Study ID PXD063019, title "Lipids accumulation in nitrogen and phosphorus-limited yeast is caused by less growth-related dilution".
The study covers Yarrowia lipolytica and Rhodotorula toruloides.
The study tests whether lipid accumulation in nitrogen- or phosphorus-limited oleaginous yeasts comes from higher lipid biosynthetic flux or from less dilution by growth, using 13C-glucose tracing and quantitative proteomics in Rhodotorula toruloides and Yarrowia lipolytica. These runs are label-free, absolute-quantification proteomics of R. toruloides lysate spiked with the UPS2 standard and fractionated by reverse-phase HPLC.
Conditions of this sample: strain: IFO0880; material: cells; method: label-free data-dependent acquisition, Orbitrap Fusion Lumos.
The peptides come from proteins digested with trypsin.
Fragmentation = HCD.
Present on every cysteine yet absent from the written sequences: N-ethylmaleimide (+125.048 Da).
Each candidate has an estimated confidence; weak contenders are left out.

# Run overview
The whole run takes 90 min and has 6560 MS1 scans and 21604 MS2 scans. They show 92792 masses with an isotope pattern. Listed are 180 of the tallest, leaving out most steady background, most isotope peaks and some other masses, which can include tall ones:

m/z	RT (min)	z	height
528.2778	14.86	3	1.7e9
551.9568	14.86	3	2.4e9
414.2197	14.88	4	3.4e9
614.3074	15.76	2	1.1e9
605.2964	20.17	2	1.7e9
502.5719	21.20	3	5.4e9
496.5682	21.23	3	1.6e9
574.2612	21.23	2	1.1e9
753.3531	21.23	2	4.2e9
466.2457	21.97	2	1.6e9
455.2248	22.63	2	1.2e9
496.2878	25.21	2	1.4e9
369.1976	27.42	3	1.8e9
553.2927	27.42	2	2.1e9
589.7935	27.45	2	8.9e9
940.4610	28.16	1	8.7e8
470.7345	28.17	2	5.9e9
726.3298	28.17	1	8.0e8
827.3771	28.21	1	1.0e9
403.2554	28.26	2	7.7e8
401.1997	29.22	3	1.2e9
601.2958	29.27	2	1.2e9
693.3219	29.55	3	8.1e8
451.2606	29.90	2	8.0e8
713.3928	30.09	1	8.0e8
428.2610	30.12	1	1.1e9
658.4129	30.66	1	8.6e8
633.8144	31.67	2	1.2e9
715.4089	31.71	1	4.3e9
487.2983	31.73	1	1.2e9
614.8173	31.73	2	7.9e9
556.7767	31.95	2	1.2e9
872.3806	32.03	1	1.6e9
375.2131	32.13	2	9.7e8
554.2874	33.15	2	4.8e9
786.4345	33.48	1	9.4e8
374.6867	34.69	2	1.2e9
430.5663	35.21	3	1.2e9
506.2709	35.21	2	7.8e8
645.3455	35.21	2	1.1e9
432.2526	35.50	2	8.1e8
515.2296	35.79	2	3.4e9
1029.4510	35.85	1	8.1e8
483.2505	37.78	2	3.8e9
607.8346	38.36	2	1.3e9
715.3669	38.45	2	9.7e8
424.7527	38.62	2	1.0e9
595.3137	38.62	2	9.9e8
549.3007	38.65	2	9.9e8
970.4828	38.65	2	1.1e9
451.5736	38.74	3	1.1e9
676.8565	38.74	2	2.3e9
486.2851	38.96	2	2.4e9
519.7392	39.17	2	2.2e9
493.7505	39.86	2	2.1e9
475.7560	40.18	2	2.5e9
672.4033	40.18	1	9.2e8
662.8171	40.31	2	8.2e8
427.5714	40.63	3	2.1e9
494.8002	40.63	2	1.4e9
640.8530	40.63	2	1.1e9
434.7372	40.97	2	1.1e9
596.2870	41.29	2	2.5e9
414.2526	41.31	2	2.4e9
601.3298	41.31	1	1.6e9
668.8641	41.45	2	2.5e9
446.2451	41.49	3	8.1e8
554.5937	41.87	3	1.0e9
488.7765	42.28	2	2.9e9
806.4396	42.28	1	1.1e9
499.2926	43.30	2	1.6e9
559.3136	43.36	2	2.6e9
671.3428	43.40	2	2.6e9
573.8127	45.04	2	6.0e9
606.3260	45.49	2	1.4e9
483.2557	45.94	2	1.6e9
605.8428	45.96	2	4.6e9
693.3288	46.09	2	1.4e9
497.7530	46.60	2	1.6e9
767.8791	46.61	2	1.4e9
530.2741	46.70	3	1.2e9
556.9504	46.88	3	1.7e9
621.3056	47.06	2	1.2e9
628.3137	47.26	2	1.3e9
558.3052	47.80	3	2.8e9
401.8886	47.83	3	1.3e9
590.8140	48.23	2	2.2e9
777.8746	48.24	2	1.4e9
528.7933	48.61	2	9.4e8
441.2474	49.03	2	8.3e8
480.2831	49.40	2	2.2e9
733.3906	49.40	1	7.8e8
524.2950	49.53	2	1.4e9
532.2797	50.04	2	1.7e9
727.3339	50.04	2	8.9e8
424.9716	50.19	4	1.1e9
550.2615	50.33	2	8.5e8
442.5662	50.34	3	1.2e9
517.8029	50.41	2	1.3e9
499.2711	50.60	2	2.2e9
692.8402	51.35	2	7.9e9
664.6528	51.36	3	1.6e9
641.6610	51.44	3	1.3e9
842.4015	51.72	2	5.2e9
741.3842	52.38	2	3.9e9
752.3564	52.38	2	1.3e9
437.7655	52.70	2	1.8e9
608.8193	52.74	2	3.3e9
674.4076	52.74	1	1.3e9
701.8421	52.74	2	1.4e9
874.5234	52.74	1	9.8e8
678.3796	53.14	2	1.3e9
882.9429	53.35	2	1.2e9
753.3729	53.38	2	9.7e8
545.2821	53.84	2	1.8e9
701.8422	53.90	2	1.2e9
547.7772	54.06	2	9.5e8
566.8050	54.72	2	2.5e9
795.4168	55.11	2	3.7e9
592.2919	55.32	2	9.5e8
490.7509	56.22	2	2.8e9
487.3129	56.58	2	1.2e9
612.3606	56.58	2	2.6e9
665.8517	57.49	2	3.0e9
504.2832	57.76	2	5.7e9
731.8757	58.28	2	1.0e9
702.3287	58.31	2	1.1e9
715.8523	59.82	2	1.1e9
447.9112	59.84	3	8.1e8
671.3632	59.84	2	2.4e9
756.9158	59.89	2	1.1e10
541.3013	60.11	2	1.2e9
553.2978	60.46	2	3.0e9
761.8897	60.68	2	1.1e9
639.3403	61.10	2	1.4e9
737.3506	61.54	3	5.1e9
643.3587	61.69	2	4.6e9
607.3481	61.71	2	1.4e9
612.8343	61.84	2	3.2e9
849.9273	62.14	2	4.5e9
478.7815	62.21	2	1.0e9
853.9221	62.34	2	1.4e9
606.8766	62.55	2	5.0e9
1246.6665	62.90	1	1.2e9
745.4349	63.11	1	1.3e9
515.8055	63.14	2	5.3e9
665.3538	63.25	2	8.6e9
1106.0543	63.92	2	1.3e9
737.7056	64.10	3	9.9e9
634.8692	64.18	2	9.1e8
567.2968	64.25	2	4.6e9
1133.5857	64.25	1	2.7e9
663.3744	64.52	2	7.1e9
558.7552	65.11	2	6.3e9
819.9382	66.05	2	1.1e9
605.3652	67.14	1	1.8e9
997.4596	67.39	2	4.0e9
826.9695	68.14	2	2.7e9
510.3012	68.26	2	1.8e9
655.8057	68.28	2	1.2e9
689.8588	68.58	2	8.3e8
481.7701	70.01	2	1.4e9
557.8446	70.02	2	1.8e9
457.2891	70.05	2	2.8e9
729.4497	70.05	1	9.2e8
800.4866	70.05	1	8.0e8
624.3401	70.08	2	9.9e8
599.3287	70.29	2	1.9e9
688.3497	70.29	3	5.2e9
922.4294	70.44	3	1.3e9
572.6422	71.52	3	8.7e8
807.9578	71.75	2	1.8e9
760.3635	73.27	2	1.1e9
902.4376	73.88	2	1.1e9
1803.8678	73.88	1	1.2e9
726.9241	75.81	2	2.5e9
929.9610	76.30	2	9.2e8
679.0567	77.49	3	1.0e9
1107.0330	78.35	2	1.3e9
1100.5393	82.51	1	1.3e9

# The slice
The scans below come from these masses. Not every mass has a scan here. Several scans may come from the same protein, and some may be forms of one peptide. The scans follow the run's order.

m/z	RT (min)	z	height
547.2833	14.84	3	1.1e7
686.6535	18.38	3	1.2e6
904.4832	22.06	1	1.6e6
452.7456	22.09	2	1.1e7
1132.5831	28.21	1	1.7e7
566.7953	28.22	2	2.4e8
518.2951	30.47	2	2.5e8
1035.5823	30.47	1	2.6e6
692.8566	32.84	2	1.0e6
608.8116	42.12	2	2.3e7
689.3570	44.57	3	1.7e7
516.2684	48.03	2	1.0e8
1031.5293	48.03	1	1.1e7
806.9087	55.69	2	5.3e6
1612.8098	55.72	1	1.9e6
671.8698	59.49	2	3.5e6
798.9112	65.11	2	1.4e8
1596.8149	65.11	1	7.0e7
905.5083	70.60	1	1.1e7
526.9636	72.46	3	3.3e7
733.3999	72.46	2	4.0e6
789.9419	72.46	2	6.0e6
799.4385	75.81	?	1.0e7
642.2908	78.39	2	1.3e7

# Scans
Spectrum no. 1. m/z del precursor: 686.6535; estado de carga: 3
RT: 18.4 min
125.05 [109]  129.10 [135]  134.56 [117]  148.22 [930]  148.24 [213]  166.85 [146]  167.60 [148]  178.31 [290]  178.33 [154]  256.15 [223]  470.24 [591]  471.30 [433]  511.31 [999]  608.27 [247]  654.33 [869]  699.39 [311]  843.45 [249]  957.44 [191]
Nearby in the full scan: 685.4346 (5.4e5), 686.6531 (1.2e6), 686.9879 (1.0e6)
Fragment matches: {"y5": 511.31, "y5^2": 256.15, "y7": 699.39, "y9": 843.45, "b4": 470.24, "b6": 654.33, "b9": 957.44, "b13^2": 608.27}
Best match: RSPEPSTSN[Deamidated]GGGSGSSTPAPAR - fairly confident

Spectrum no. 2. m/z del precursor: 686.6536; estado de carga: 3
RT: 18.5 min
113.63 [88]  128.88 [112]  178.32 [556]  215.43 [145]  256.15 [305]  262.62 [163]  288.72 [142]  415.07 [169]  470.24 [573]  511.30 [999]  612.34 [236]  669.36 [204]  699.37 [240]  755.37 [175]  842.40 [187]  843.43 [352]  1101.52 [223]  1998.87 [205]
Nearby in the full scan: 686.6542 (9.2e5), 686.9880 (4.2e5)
The same precursor as scan 1 and at about the same time. The peaks in common include that scan's b4, y5, y5^2 and y9.
Fragment matches: {"y5": 511.30, "y5^2": 256.15, "y6": 612.34, "y7": 699.37, "y9": 843.43, "y13": 1101.52, "b4": 470.24, "b7": 755.37, "b8": 842.40}
Best match: RSPEPSTSN[Deamidated]GGGSGSSTPAPAR - fairly confident

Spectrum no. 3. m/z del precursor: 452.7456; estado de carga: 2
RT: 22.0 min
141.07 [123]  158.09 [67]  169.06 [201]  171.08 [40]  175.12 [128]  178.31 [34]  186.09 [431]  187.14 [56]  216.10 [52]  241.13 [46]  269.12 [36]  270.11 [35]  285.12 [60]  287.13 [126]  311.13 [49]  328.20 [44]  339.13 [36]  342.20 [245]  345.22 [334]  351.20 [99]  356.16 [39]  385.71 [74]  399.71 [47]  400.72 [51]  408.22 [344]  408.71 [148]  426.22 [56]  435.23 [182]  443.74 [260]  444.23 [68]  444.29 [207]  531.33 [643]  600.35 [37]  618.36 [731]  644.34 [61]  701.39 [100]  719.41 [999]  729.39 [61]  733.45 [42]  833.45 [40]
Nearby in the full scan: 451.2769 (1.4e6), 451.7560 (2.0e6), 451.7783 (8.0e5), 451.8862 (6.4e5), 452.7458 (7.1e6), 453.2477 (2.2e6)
Fragment matches: {"y1": 175.12, "y3": 345.22, "y4": 444.29, "y5": 531.33, "y6": 618.36, "y7": 719.41, "y8": 833.45, "b2": 186.09, "b3": 287.13, "y3-17": 328.20, "y6-18": 600.35, "y7-18": 701.39, "y7-18^2": 351.20, "y8-18^2": 408.22, "y8-17^2": 408.71, "b2-17": 169.06, "b3-18": 269.12, "b3-17": 270.11, "b4-18": 356.16, "a2": 158.09, "prec-18^2": 443.74, "prec-17^2": 444.23, "internal NT": 216.10}
Best match: ANTSSVGLR - confident

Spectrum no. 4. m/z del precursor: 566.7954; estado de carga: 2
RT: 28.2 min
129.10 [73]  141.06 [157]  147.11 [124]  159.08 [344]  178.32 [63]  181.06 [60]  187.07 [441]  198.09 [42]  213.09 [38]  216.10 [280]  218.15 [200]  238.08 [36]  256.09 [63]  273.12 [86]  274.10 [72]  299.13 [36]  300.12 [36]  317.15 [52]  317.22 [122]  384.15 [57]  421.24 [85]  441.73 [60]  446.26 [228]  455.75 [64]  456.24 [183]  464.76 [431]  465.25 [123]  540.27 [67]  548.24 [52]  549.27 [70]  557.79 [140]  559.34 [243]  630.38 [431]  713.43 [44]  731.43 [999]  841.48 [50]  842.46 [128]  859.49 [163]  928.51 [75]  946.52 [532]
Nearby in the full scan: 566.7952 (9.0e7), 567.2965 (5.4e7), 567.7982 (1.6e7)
Fragment matches: {"y1": 147.11, "y2": 218.15, "y3": 317.22, "y4": 446.26, "y5": 559.34, "y6": 630.38, "y7": 731.43, "y8": 859.49, "y9": 946.52, "b2": 187.07, "b3": 274.10, "y1-18": 129.10, "y8-18": 841.48, "y8-17": 842.46, "y8-18^2": 421.24, "y9-18": 928.51, "y9-18^2": 464.76, "y9-17^2": 465.25, "b3-18": 256.09, "b4-18": 384.15, "a2": 159.08, "prec-18^2": 557.79, "internal SQ-18": 198.09, "internal SQ": 216.10, "internal SQT-18": 299.13, "internal SQT": 317.15}
Best match: GESQTAIEVAK - confident

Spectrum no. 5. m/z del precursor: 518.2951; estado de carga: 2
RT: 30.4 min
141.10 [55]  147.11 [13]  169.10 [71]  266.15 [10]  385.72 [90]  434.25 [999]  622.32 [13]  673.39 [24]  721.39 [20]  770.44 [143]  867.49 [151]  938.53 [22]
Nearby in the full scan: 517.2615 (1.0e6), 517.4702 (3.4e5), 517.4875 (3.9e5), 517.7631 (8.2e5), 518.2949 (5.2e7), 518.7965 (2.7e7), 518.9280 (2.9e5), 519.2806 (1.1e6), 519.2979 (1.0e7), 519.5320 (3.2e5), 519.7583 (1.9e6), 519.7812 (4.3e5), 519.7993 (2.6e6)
Fragment matches: {"y1": 147.11, "y6": 673.39, "y7": 770.44, "y7^2": 385.72, "y8": 867.49, "y8^2": 434.25, "y9": 938.53, "b2": 169.10, "b3": 266.15, "a2": 141.10, "internal PPAVEQ": 622.32}
Best match: PAPPAVEQVK - confident

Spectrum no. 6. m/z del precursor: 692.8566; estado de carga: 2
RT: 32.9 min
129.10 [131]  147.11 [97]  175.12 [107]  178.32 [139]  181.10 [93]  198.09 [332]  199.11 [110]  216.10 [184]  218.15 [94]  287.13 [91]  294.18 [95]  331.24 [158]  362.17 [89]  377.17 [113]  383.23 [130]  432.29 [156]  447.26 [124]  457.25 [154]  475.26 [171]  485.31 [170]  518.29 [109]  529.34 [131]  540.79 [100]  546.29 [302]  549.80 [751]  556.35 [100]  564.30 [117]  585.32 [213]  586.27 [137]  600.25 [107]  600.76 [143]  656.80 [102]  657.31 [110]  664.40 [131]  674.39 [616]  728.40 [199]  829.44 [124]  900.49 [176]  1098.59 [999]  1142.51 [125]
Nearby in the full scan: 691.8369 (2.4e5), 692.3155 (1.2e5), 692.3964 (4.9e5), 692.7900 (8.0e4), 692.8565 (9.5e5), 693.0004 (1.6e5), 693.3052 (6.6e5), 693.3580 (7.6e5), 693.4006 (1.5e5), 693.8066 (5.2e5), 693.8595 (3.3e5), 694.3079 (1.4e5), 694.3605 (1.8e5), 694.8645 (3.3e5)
Fragment matches: {"y1": 147.11, "y5": 485.31, "y6": 556.35, "y8": 728.40, "y9": 829.44, "y10": 900.49, "y12": 1098.59, "y12^2": 549.80, "y13^2": 585.32, "b3": 216.10, "b4": 287.13, "y1-18": 129.10, "y12-18^2": 540.79, "b3-18": 198.09, "internal PT-18": 181.10, "internal PT": 199.11}
Best match: GSAAPTATGDAPAIGK - confident

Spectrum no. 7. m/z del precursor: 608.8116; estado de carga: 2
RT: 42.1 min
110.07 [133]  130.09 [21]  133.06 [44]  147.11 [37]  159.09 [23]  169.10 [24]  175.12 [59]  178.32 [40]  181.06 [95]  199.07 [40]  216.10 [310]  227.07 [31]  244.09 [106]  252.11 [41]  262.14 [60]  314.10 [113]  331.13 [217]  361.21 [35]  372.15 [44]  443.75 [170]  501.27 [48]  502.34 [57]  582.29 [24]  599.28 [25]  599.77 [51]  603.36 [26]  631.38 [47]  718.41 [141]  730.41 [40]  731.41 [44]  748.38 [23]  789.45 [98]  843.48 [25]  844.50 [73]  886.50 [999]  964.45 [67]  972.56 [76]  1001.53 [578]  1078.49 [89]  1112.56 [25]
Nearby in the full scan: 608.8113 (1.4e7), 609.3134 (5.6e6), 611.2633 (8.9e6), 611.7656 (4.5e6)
Fragment matches: {"y1": 175.12, "y4": 502.34, "y5": 631.38, "y6": 718.41, "y7": 789.45, "y8": 886.50, "y8^2": 443.75, "y9": 1001.53, "y9^2": 501.27, "b2": 216.10, "b3": 331.13, "y10-17": 1112.56, "b2-17": 199.07, "b3-17": 314.10, "internal PA": 169.10, "internal QD": 244.09}
Best match: SQDPASETLLR - confident

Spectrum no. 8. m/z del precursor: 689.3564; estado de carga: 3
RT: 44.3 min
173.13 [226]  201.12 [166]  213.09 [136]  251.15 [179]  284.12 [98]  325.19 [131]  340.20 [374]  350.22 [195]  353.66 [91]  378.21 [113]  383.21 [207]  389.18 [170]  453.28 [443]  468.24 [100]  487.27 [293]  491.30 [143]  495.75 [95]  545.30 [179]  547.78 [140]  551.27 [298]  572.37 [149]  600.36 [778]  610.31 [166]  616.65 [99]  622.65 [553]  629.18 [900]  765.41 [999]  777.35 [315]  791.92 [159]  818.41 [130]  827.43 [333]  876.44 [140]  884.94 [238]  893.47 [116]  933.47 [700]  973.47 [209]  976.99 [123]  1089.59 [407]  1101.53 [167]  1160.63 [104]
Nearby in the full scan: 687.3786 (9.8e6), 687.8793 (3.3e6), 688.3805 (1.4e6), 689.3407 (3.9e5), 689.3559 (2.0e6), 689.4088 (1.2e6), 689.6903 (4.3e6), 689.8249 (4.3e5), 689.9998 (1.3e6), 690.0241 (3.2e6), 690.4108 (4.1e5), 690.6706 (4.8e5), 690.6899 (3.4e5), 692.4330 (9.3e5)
Fragment matches: {"y4": 468.24, "y7": 765.41, "y7^2": 383.21, "y8": 893.47, "y10": 1089.59, "y10^2": 545.30, "y11": 1160.63, "y15^2": 791.92, "y16^2": 827.43, "y17^2": 884.94, "y18^2": 933.47, "y18^3": 622.65, "y19^2": 976.99, "b2": 201.12, "y8-17": 876.44, "a2": 173.13, "internal PD": 213.09, "internal PDA": 284.12, "internal PVQ": 325.19}
Best match: LSPDAPSHTAPVQPSISYAK - confident

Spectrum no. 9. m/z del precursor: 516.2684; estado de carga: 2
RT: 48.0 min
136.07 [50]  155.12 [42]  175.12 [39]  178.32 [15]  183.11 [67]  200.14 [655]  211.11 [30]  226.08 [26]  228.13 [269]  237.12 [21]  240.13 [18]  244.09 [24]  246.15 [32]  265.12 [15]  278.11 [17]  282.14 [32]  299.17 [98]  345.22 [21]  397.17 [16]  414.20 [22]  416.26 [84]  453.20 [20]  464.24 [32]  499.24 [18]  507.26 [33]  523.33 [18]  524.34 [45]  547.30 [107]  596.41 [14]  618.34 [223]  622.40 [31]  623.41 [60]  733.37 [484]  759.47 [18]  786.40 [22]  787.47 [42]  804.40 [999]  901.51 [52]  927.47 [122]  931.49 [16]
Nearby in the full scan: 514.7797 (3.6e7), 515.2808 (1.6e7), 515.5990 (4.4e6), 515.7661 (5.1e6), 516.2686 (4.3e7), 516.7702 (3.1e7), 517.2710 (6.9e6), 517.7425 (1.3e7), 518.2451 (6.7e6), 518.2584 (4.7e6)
Fragment matches: {"y1": 175.12, "y2": 246.15, "y3": 345.22, "y4": 416.26, "y5": 547.30, "y6": 618.34, "y7": 733.37, "y8": 804.40, "b2": 228.13, "b3": 299.17, "b4": 414.20, "b2-17": 211.11, "b3-17": 282.14, "b4-17": 397.17, "a2": 200.14, "prec-18^2": 507.26}
Best match: NLADAMAVAR - confident

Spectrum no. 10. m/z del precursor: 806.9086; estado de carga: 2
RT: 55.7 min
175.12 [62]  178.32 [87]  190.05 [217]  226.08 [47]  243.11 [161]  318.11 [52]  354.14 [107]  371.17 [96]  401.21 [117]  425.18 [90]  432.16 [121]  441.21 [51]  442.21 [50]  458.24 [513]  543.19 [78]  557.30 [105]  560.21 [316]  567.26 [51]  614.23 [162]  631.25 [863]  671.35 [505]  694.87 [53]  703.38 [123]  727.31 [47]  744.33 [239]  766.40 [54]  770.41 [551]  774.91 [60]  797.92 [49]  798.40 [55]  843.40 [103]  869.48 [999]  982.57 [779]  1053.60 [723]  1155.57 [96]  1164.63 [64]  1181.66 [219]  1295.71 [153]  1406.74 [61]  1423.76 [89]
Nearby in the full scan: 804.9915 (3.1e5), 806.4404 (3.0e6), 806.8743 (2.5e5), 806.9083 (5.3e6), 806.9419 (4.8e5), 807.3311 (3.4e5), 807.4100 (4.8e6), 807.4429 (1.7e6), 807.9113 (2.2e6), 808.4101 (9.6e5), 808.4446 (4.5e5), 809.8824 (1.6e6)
Fragment matches: {"y1": 175.12, "y3": 401.21, "y4": 458.24, "y5": 557.30, "y6": 671.35, "y7": 770.41, "y8": 869.48, "y9": 982.57, "y10": 1053.60, "y11": 1181.66, "y12": 1295.71, "y13": 1423.76, "b1": 190.05, "b2": 318.11, "b3": 432.16, "b4": 560.21, "b5": 631.25, "b6": 744.33, "b7": 843.40, "b10": 1155.57, "y4-17": 441.21, "y11-17": 1164.63, "y13-17": 1406.74, "y13-18^2": 703.38, "b4-17": 543.19, "b5-17": 614.23, "b6-17": 727.31, "prec-64^2": 774.91, "prec-17^2": 798.40, "internal QN": 243.11, "internal QNQ": 371.17, "internal QNQA": 442.21}
Best match: [Acetyl]-M[Oxidation]QNQAIVVNVGPER - confident

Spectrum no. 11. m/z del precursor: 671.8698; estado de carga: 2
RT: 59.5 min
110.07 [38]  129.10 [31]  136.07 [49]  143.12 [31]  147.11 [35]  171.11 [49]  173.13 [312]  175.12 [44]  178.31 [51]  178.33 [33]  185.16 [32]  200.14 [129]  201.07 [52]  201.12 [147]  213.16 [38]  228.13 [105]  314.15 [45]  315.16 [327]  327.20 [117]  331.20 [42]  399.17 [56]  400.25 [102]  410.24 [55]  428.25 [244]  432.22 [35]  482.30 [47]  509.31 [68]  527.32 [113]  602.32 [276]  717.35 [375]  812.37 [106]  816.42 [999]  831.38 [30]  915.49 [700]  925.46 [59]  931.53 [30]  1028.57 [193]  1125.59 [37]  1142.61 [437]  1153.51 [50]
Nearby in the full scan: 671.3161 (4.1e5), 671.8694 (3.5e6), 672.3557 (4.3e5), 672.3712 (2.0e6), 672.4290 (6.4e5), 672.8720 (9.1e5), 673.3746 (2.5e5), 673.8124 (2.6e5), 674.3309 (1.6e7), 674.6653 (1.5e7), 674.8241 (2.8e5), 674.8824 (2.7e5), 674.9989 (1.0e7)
Fragment matches: {"y1": 175.12, "y3": 432.22, "y5": 602.32, "y6": 717.35, "y7": 816.42, "y8": 915.49, "y9": 1028.57, "y10": 1142.61, "b2": 201.12, "b3": 315.16, "b4": 428.25, "b5": 527.32, "y10-17": 1125.59, "b4-18": 410.24, "b5-18": 509.31, "a2": 173.13, "a4": 400.25, "internal GL-28": 143.12, "internal GL": 171.11, "internal LV-28": 185.16, "internal NL-28": 200.14, "internal LV": 213.16, "internal NL": 228.13, "internal VNL": 327.20}
Best match: TVNLVVDGLQER - confident

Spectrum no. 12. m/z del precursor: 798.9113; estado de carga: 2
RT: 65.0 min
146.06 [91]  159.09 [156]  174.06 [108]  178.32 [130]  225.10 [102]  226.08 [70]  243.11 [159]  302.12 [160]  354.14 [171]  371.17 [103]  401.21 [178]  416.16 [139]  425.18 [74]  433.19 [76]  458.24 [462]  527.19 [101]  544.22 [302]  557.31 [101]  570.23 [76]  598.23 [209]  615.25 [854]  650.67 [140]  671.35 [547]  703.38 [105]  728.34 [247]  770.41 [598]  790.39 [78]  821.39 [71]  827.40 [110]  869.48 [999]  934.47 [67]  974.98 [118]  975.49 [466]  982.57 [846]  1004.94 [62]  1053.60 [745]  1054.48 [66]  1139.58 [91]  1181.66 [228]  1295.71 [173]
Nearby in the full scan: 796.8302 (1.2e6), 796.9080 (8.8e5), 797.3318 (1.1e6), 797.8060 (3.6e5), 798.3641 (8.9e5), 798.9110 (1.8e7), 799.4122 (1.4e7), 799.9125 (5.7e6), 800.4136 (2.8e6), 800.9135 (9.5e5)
Against scan 10, this peptide measures about 15.99 Da lighter. Shared peaks include scan 10's y5, y6, y7, y8, y9, y10, y11 and y12. Shifted by that mass: that scan's b1 to 174.06, b2 to 302.12, b3 to 416.16, b4 to 544.22, b5 to 615.25.
Fragment matches: {"y3": 401.21, "y4": 458.24, "y5": 557.31, "y6": 671.35, "y7": 770.41, "y8": 869.48, "y9": 982.57, "y10": 1053.60, "y11": 1181.66, "y12": 1295.71, "b1": 174.06, "b2": 302.12, "b3": 416.16, "b4": 544.22, "b5": 615.25, "b6": 728.34, "b7": 827.40, "b10": 1139.58, "y13-18^2": 703.38, "b4-17": 527.19, "b5-17": 598.23, "a1": 146.06, "prec-17^2": 790.39, "internal QN": 243.11, "internal QNQ": 371.17}
Best match: [Acetyl]-MQNQAIVVNVGPER - confident

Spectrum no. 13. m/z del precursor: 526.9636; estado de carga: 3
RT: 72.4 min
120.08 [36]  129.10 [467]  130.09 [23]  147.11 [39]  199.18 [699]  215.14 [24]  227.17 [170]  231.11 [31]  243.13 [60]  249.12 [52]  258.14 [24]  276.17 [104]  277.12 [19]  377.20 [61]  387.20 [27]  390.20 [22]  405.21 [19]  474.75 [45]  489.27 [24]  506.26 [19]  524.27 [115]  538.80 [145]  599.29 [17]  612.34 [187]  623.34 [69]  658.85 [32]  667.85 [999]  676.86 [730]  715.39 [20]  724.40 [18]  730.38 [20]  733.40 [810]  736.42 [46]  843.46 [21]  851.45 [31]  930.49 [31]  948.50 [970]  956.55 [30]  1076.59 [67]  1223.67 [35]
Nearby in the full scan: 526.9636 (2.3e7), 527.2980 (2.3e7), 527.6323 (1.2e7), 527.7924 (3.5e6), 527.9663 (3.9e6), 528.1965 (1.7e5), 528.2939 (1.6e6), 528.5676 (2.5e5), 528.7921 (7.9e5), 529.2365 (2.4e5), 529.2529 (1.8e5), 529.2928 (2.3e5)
Fragment matches: {"y1": 147.11, "y3": 377.20, "y4": 524.27, "y5": 623.34, "y6": 736.42, "y7": 851.45, "y8": 948.50, "y8^2": 474.75, "y9": 1076.59, "y9^2": 538.80, "y10": 1223.67, "y10^2": 612.34, "y11^2": 676.86, "y12^2": 733.40, "y12^3": 489.27, "b2": 227.17, "b7": 843.46, "b8": 956.55, "y1-18": 129.10, "y1-17": 130.09, "y2-18": 258.14, "y4-18": 506.26, "y8-18": 930.49, "y11-18^2": 667.85, "y12-18^2": 724.40, "a2": 199.18, "internal IE-28": 215.14, "internal FT-18": 231.11, "internal IE": 243.13, "internal FT": 249.12, "internal FK": 276.17, "internal EF": 277.12, "internal EFK-18": 387.20, "internal IEF": 390.20, "internal EFK": 405.21, "imm F": 120.08}
Best match: IIEFKPDIVFTEK - confident

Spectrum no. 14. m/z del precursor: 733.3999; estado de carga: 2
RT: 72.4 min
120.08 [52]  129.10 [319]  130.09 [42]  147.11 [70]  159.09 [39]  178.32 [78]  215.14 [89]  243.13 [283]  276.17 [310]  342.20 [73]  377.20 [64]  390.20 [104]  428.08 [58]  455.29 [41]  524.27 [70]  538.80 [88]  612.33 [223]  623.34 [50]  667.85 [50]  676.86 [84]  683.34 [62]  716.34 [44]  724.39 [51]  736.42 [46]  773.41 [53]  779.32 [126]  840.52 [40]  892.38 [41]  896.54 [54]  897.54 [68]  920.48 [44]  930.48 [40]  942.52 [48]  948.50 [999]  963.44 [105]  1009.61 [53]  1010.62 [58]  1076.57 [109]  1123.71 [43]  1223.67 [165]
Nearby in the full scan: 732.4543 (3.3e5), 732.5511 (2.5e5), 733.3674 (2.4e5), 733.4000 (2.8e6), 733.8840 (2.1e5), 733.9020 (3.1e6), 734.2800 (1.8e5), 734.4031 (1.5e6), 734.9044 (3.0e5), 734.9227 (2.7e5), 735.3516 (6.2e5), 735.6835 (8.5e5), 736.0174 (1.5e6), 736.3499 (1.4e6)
Relative to scan 13, this peptide measures about 113.08 Da lighter. The two peak together, so the shorter may have broken off the longer in the ion source. Recurring here: that scan's y4, y5, y6, y8, y9^2, y10, y10^2 and y11^2.
Fragment matches: {"y1": 147.11, "y3": 377.20, "y4": 524.27, "y5": 623.34, "y6": 736.42, "y8": 948.50, "y9^2": 538.80, "y10": 1223.67, "y10^2": 612.33, "y11^2": 676.86, "b2": 243.13, "b3": 390.20, "b8": 942.52, "y1-18": 129.10, "y1-17": 130.09, "y8-18": 930.48, "y11-18^2": 667.85, "a2": 215.14, "prec-18^2": 724.39, "internal FK": 276.17, "imm F": 120.08}
Best match: IEFKPDIVFTEK - confident

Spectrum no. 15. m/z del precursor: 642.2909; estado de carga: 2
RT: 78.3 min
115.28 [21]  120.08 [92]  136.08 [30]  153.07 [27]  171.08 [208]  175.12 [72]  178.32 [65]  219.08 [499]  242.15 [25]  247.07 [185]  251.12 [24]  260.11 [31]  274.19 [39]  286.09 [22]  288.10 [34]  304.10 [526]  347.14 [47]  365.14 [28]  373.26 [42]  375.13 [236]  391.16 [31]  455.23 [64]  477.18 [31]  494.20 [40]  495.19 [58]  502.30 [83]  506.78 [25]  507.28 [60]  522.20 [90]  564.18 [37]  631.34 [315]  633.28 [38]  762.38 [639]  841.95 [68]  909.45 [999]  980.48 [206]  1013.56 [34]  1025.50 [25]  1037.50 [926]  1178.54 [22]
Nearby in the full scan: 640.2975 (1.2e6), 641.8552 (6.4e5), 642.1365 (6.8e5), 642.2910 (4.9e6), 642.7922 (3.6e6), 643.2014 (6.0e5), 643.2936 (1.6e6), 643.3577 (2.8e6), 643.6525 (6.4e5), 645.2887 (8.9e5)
Fragment matches: {"y1": 175.12, "y2": 274.19, "y3": 373.26, "y4": 502.30, "y5": 631.34, "y6": 762.38, "y7": 909.45, "y7^2": 455.23, "y8": 980.48, "y9": 1037.50, "b2": 247.07, "b3": 304.10, "b4": 375.13, "b5": 522.20, "b3-18": 286.09, "a2": 219.08, "a4": 347.14, "prec-18^2": 633.28, "internal MGA": 260.11, "imm F": 120.08}
Best match: DMGAFMEEVVR - confident

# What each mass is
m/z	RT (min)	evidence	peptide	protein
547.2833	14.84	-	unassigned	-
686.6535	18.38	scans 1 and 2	RSPEPSTSN[Deamidated]GGGSGSSTPAPAR	Uncharacterized protein (A0A0K3C995)
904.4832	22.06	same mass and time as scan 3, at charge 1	ANTSSVGLR	BY PROTMAP: gi|342321617|gb|EGU13550.1| Proteophosphoglycan ppg4 [Rhodotorula glutinis ATCC 204091] (A0A0K3CMJ6)
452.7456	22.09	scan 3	ANTSSVGLR	BY PROTMAP: gi|342321617|gb|EGU13550.1| Proteophosphoglycan ppg4 [Rhodotorula glutinis ATCC 204091] (A0A0K3CMJ6)
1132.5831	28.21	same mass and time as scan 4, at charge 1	GESQTAIEVAK	T-complex protein 1 subunit gamma (A0A2T0A4M0)
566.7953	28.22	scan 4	GESQTAIEVAK	T-complex protein 1 subunit gamma (A0A2T0A4M0)
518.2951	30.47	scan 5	PAPPAVEQVK	BY PROTMAP: gi|342321617|gb|EGU13550.1| Proteophosphoglycan ppg4 [Rhodotorula glutinis ATCC 204091] (A0A0K3CMJ6)
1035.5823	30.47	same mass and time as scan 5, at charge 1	PAPPAVEQVK	BY PROTMAP: gi|342321617|gb|EGU13550.1| Proteophosphoglycan ppg4 [Rhodotorula glutinis ATCC 204091] (A0A0K3CMJ6)
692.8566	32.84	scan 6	GSAAPTATGDAPAIGK	BY PROTMAP: gi|342321617|gb|EGU13550.1| Proteophosphoglycan ppg4 [Rhodotorula glutinis ATCC 204091] (A0A0K3CMJ6)
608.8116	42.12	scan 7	SQDPASETLLR	BY PROTMAP: gi|342321617|gb|EGU13550.1| Proteophosphoglycan ppg4 [Rhodotorula glutinis ATCC 204091] (A0A0K3CMJ6)
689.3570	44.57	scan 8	LSPDAPSHTAPVQPSISYAK	BY PROTMAP: gi|342321617|gb|EGU13550.1| Proteophosphoglycan ppg4 [Rhodotorula glutinis ATCC 204091] (A0A0K3CMJ6)
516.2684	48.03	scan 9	NLADAMAVAR	T-complex protein 1 subunit gamma (A0A2T0A4M0)
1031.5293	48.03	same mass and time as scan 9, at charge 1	NLADAMAVAR	T-complex protein 1 subunit gamma (A0A2T0A4M0)
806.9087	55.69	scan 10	[Acetyl]-M[Oxidation]QNQAIVVNVGPER	T-complex protein 1 subunit gamma (A0A2T0A4M0)
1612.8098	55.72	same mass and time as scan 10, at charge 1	[Acetyl]-M[Oxidation]QNQAIVVNVGPER	T-complex protein 1 subunit gamma (A0A2T0A4M0)
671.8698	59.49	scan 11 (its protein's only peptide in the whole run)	TVNLVVDGLQER	BY PROTMAP: gi|647394599|emb|CDR35830.1| RHTO0S01e08042g1_1 [Rhodosporidium toruloides] (A0A0K3CKV0) (rests on one peptide)
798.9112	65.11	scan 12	[Acetyl]-MQNQAIVVNVGPER	T-complex protein 1 subunit gamma (A0A2T0A4M0)
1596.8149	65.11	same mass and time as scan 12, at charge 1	[Acetyl]-MQNQAIVVNVGPER	T-complex protein 1 subunit gamma (A0A2T0A4M0)
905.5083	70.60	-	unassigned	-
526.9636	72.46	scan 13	IIEFKPDIVFTEK	T-complex protein 1 subunit gamma (A0A2T0A4M0)
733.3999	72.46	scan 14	IEFKPDIVFTEK	T-complex protein 1 subunit gamma (A0A2T0A4M0)
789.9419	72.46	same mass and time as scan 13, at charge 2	IIEFKPDIVFTEK	T-complex protein 1 subunit gamma (A0A2T0A4M0)
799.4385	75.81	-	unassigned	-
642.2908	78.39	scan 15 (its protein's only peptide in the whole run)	DMGAFMEEVVR	SNF5 / SMARCB1 / INI1-domain containing protein (A0A0K3CK67) (rests on one peptide)

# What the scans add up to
- Scans 3, 5, 6, 7 and 8: 5 peptides of BY PROTMAP: gi|342321617|gb|EGU13550.1| Proteophosphoglycan ppg4 [Rhodotorula glutinis ATCC 204091] (FGENESH: predicted gene_8.97, A0A0K3CMJ6). These scans cover residues 19-38, 184-199, 373-382, 442-452 and 853-861 of its 896 residues.
- Scans 4, 9, 10, 12, 13 and 14: 5 peptides of T-complex protein 1 subunit gamma (AAT19DRAFT_15715, A0A2T0A4M0). These scans cover residues 1-14, 248-258, 280-292 and 388-397 of its 542 residues.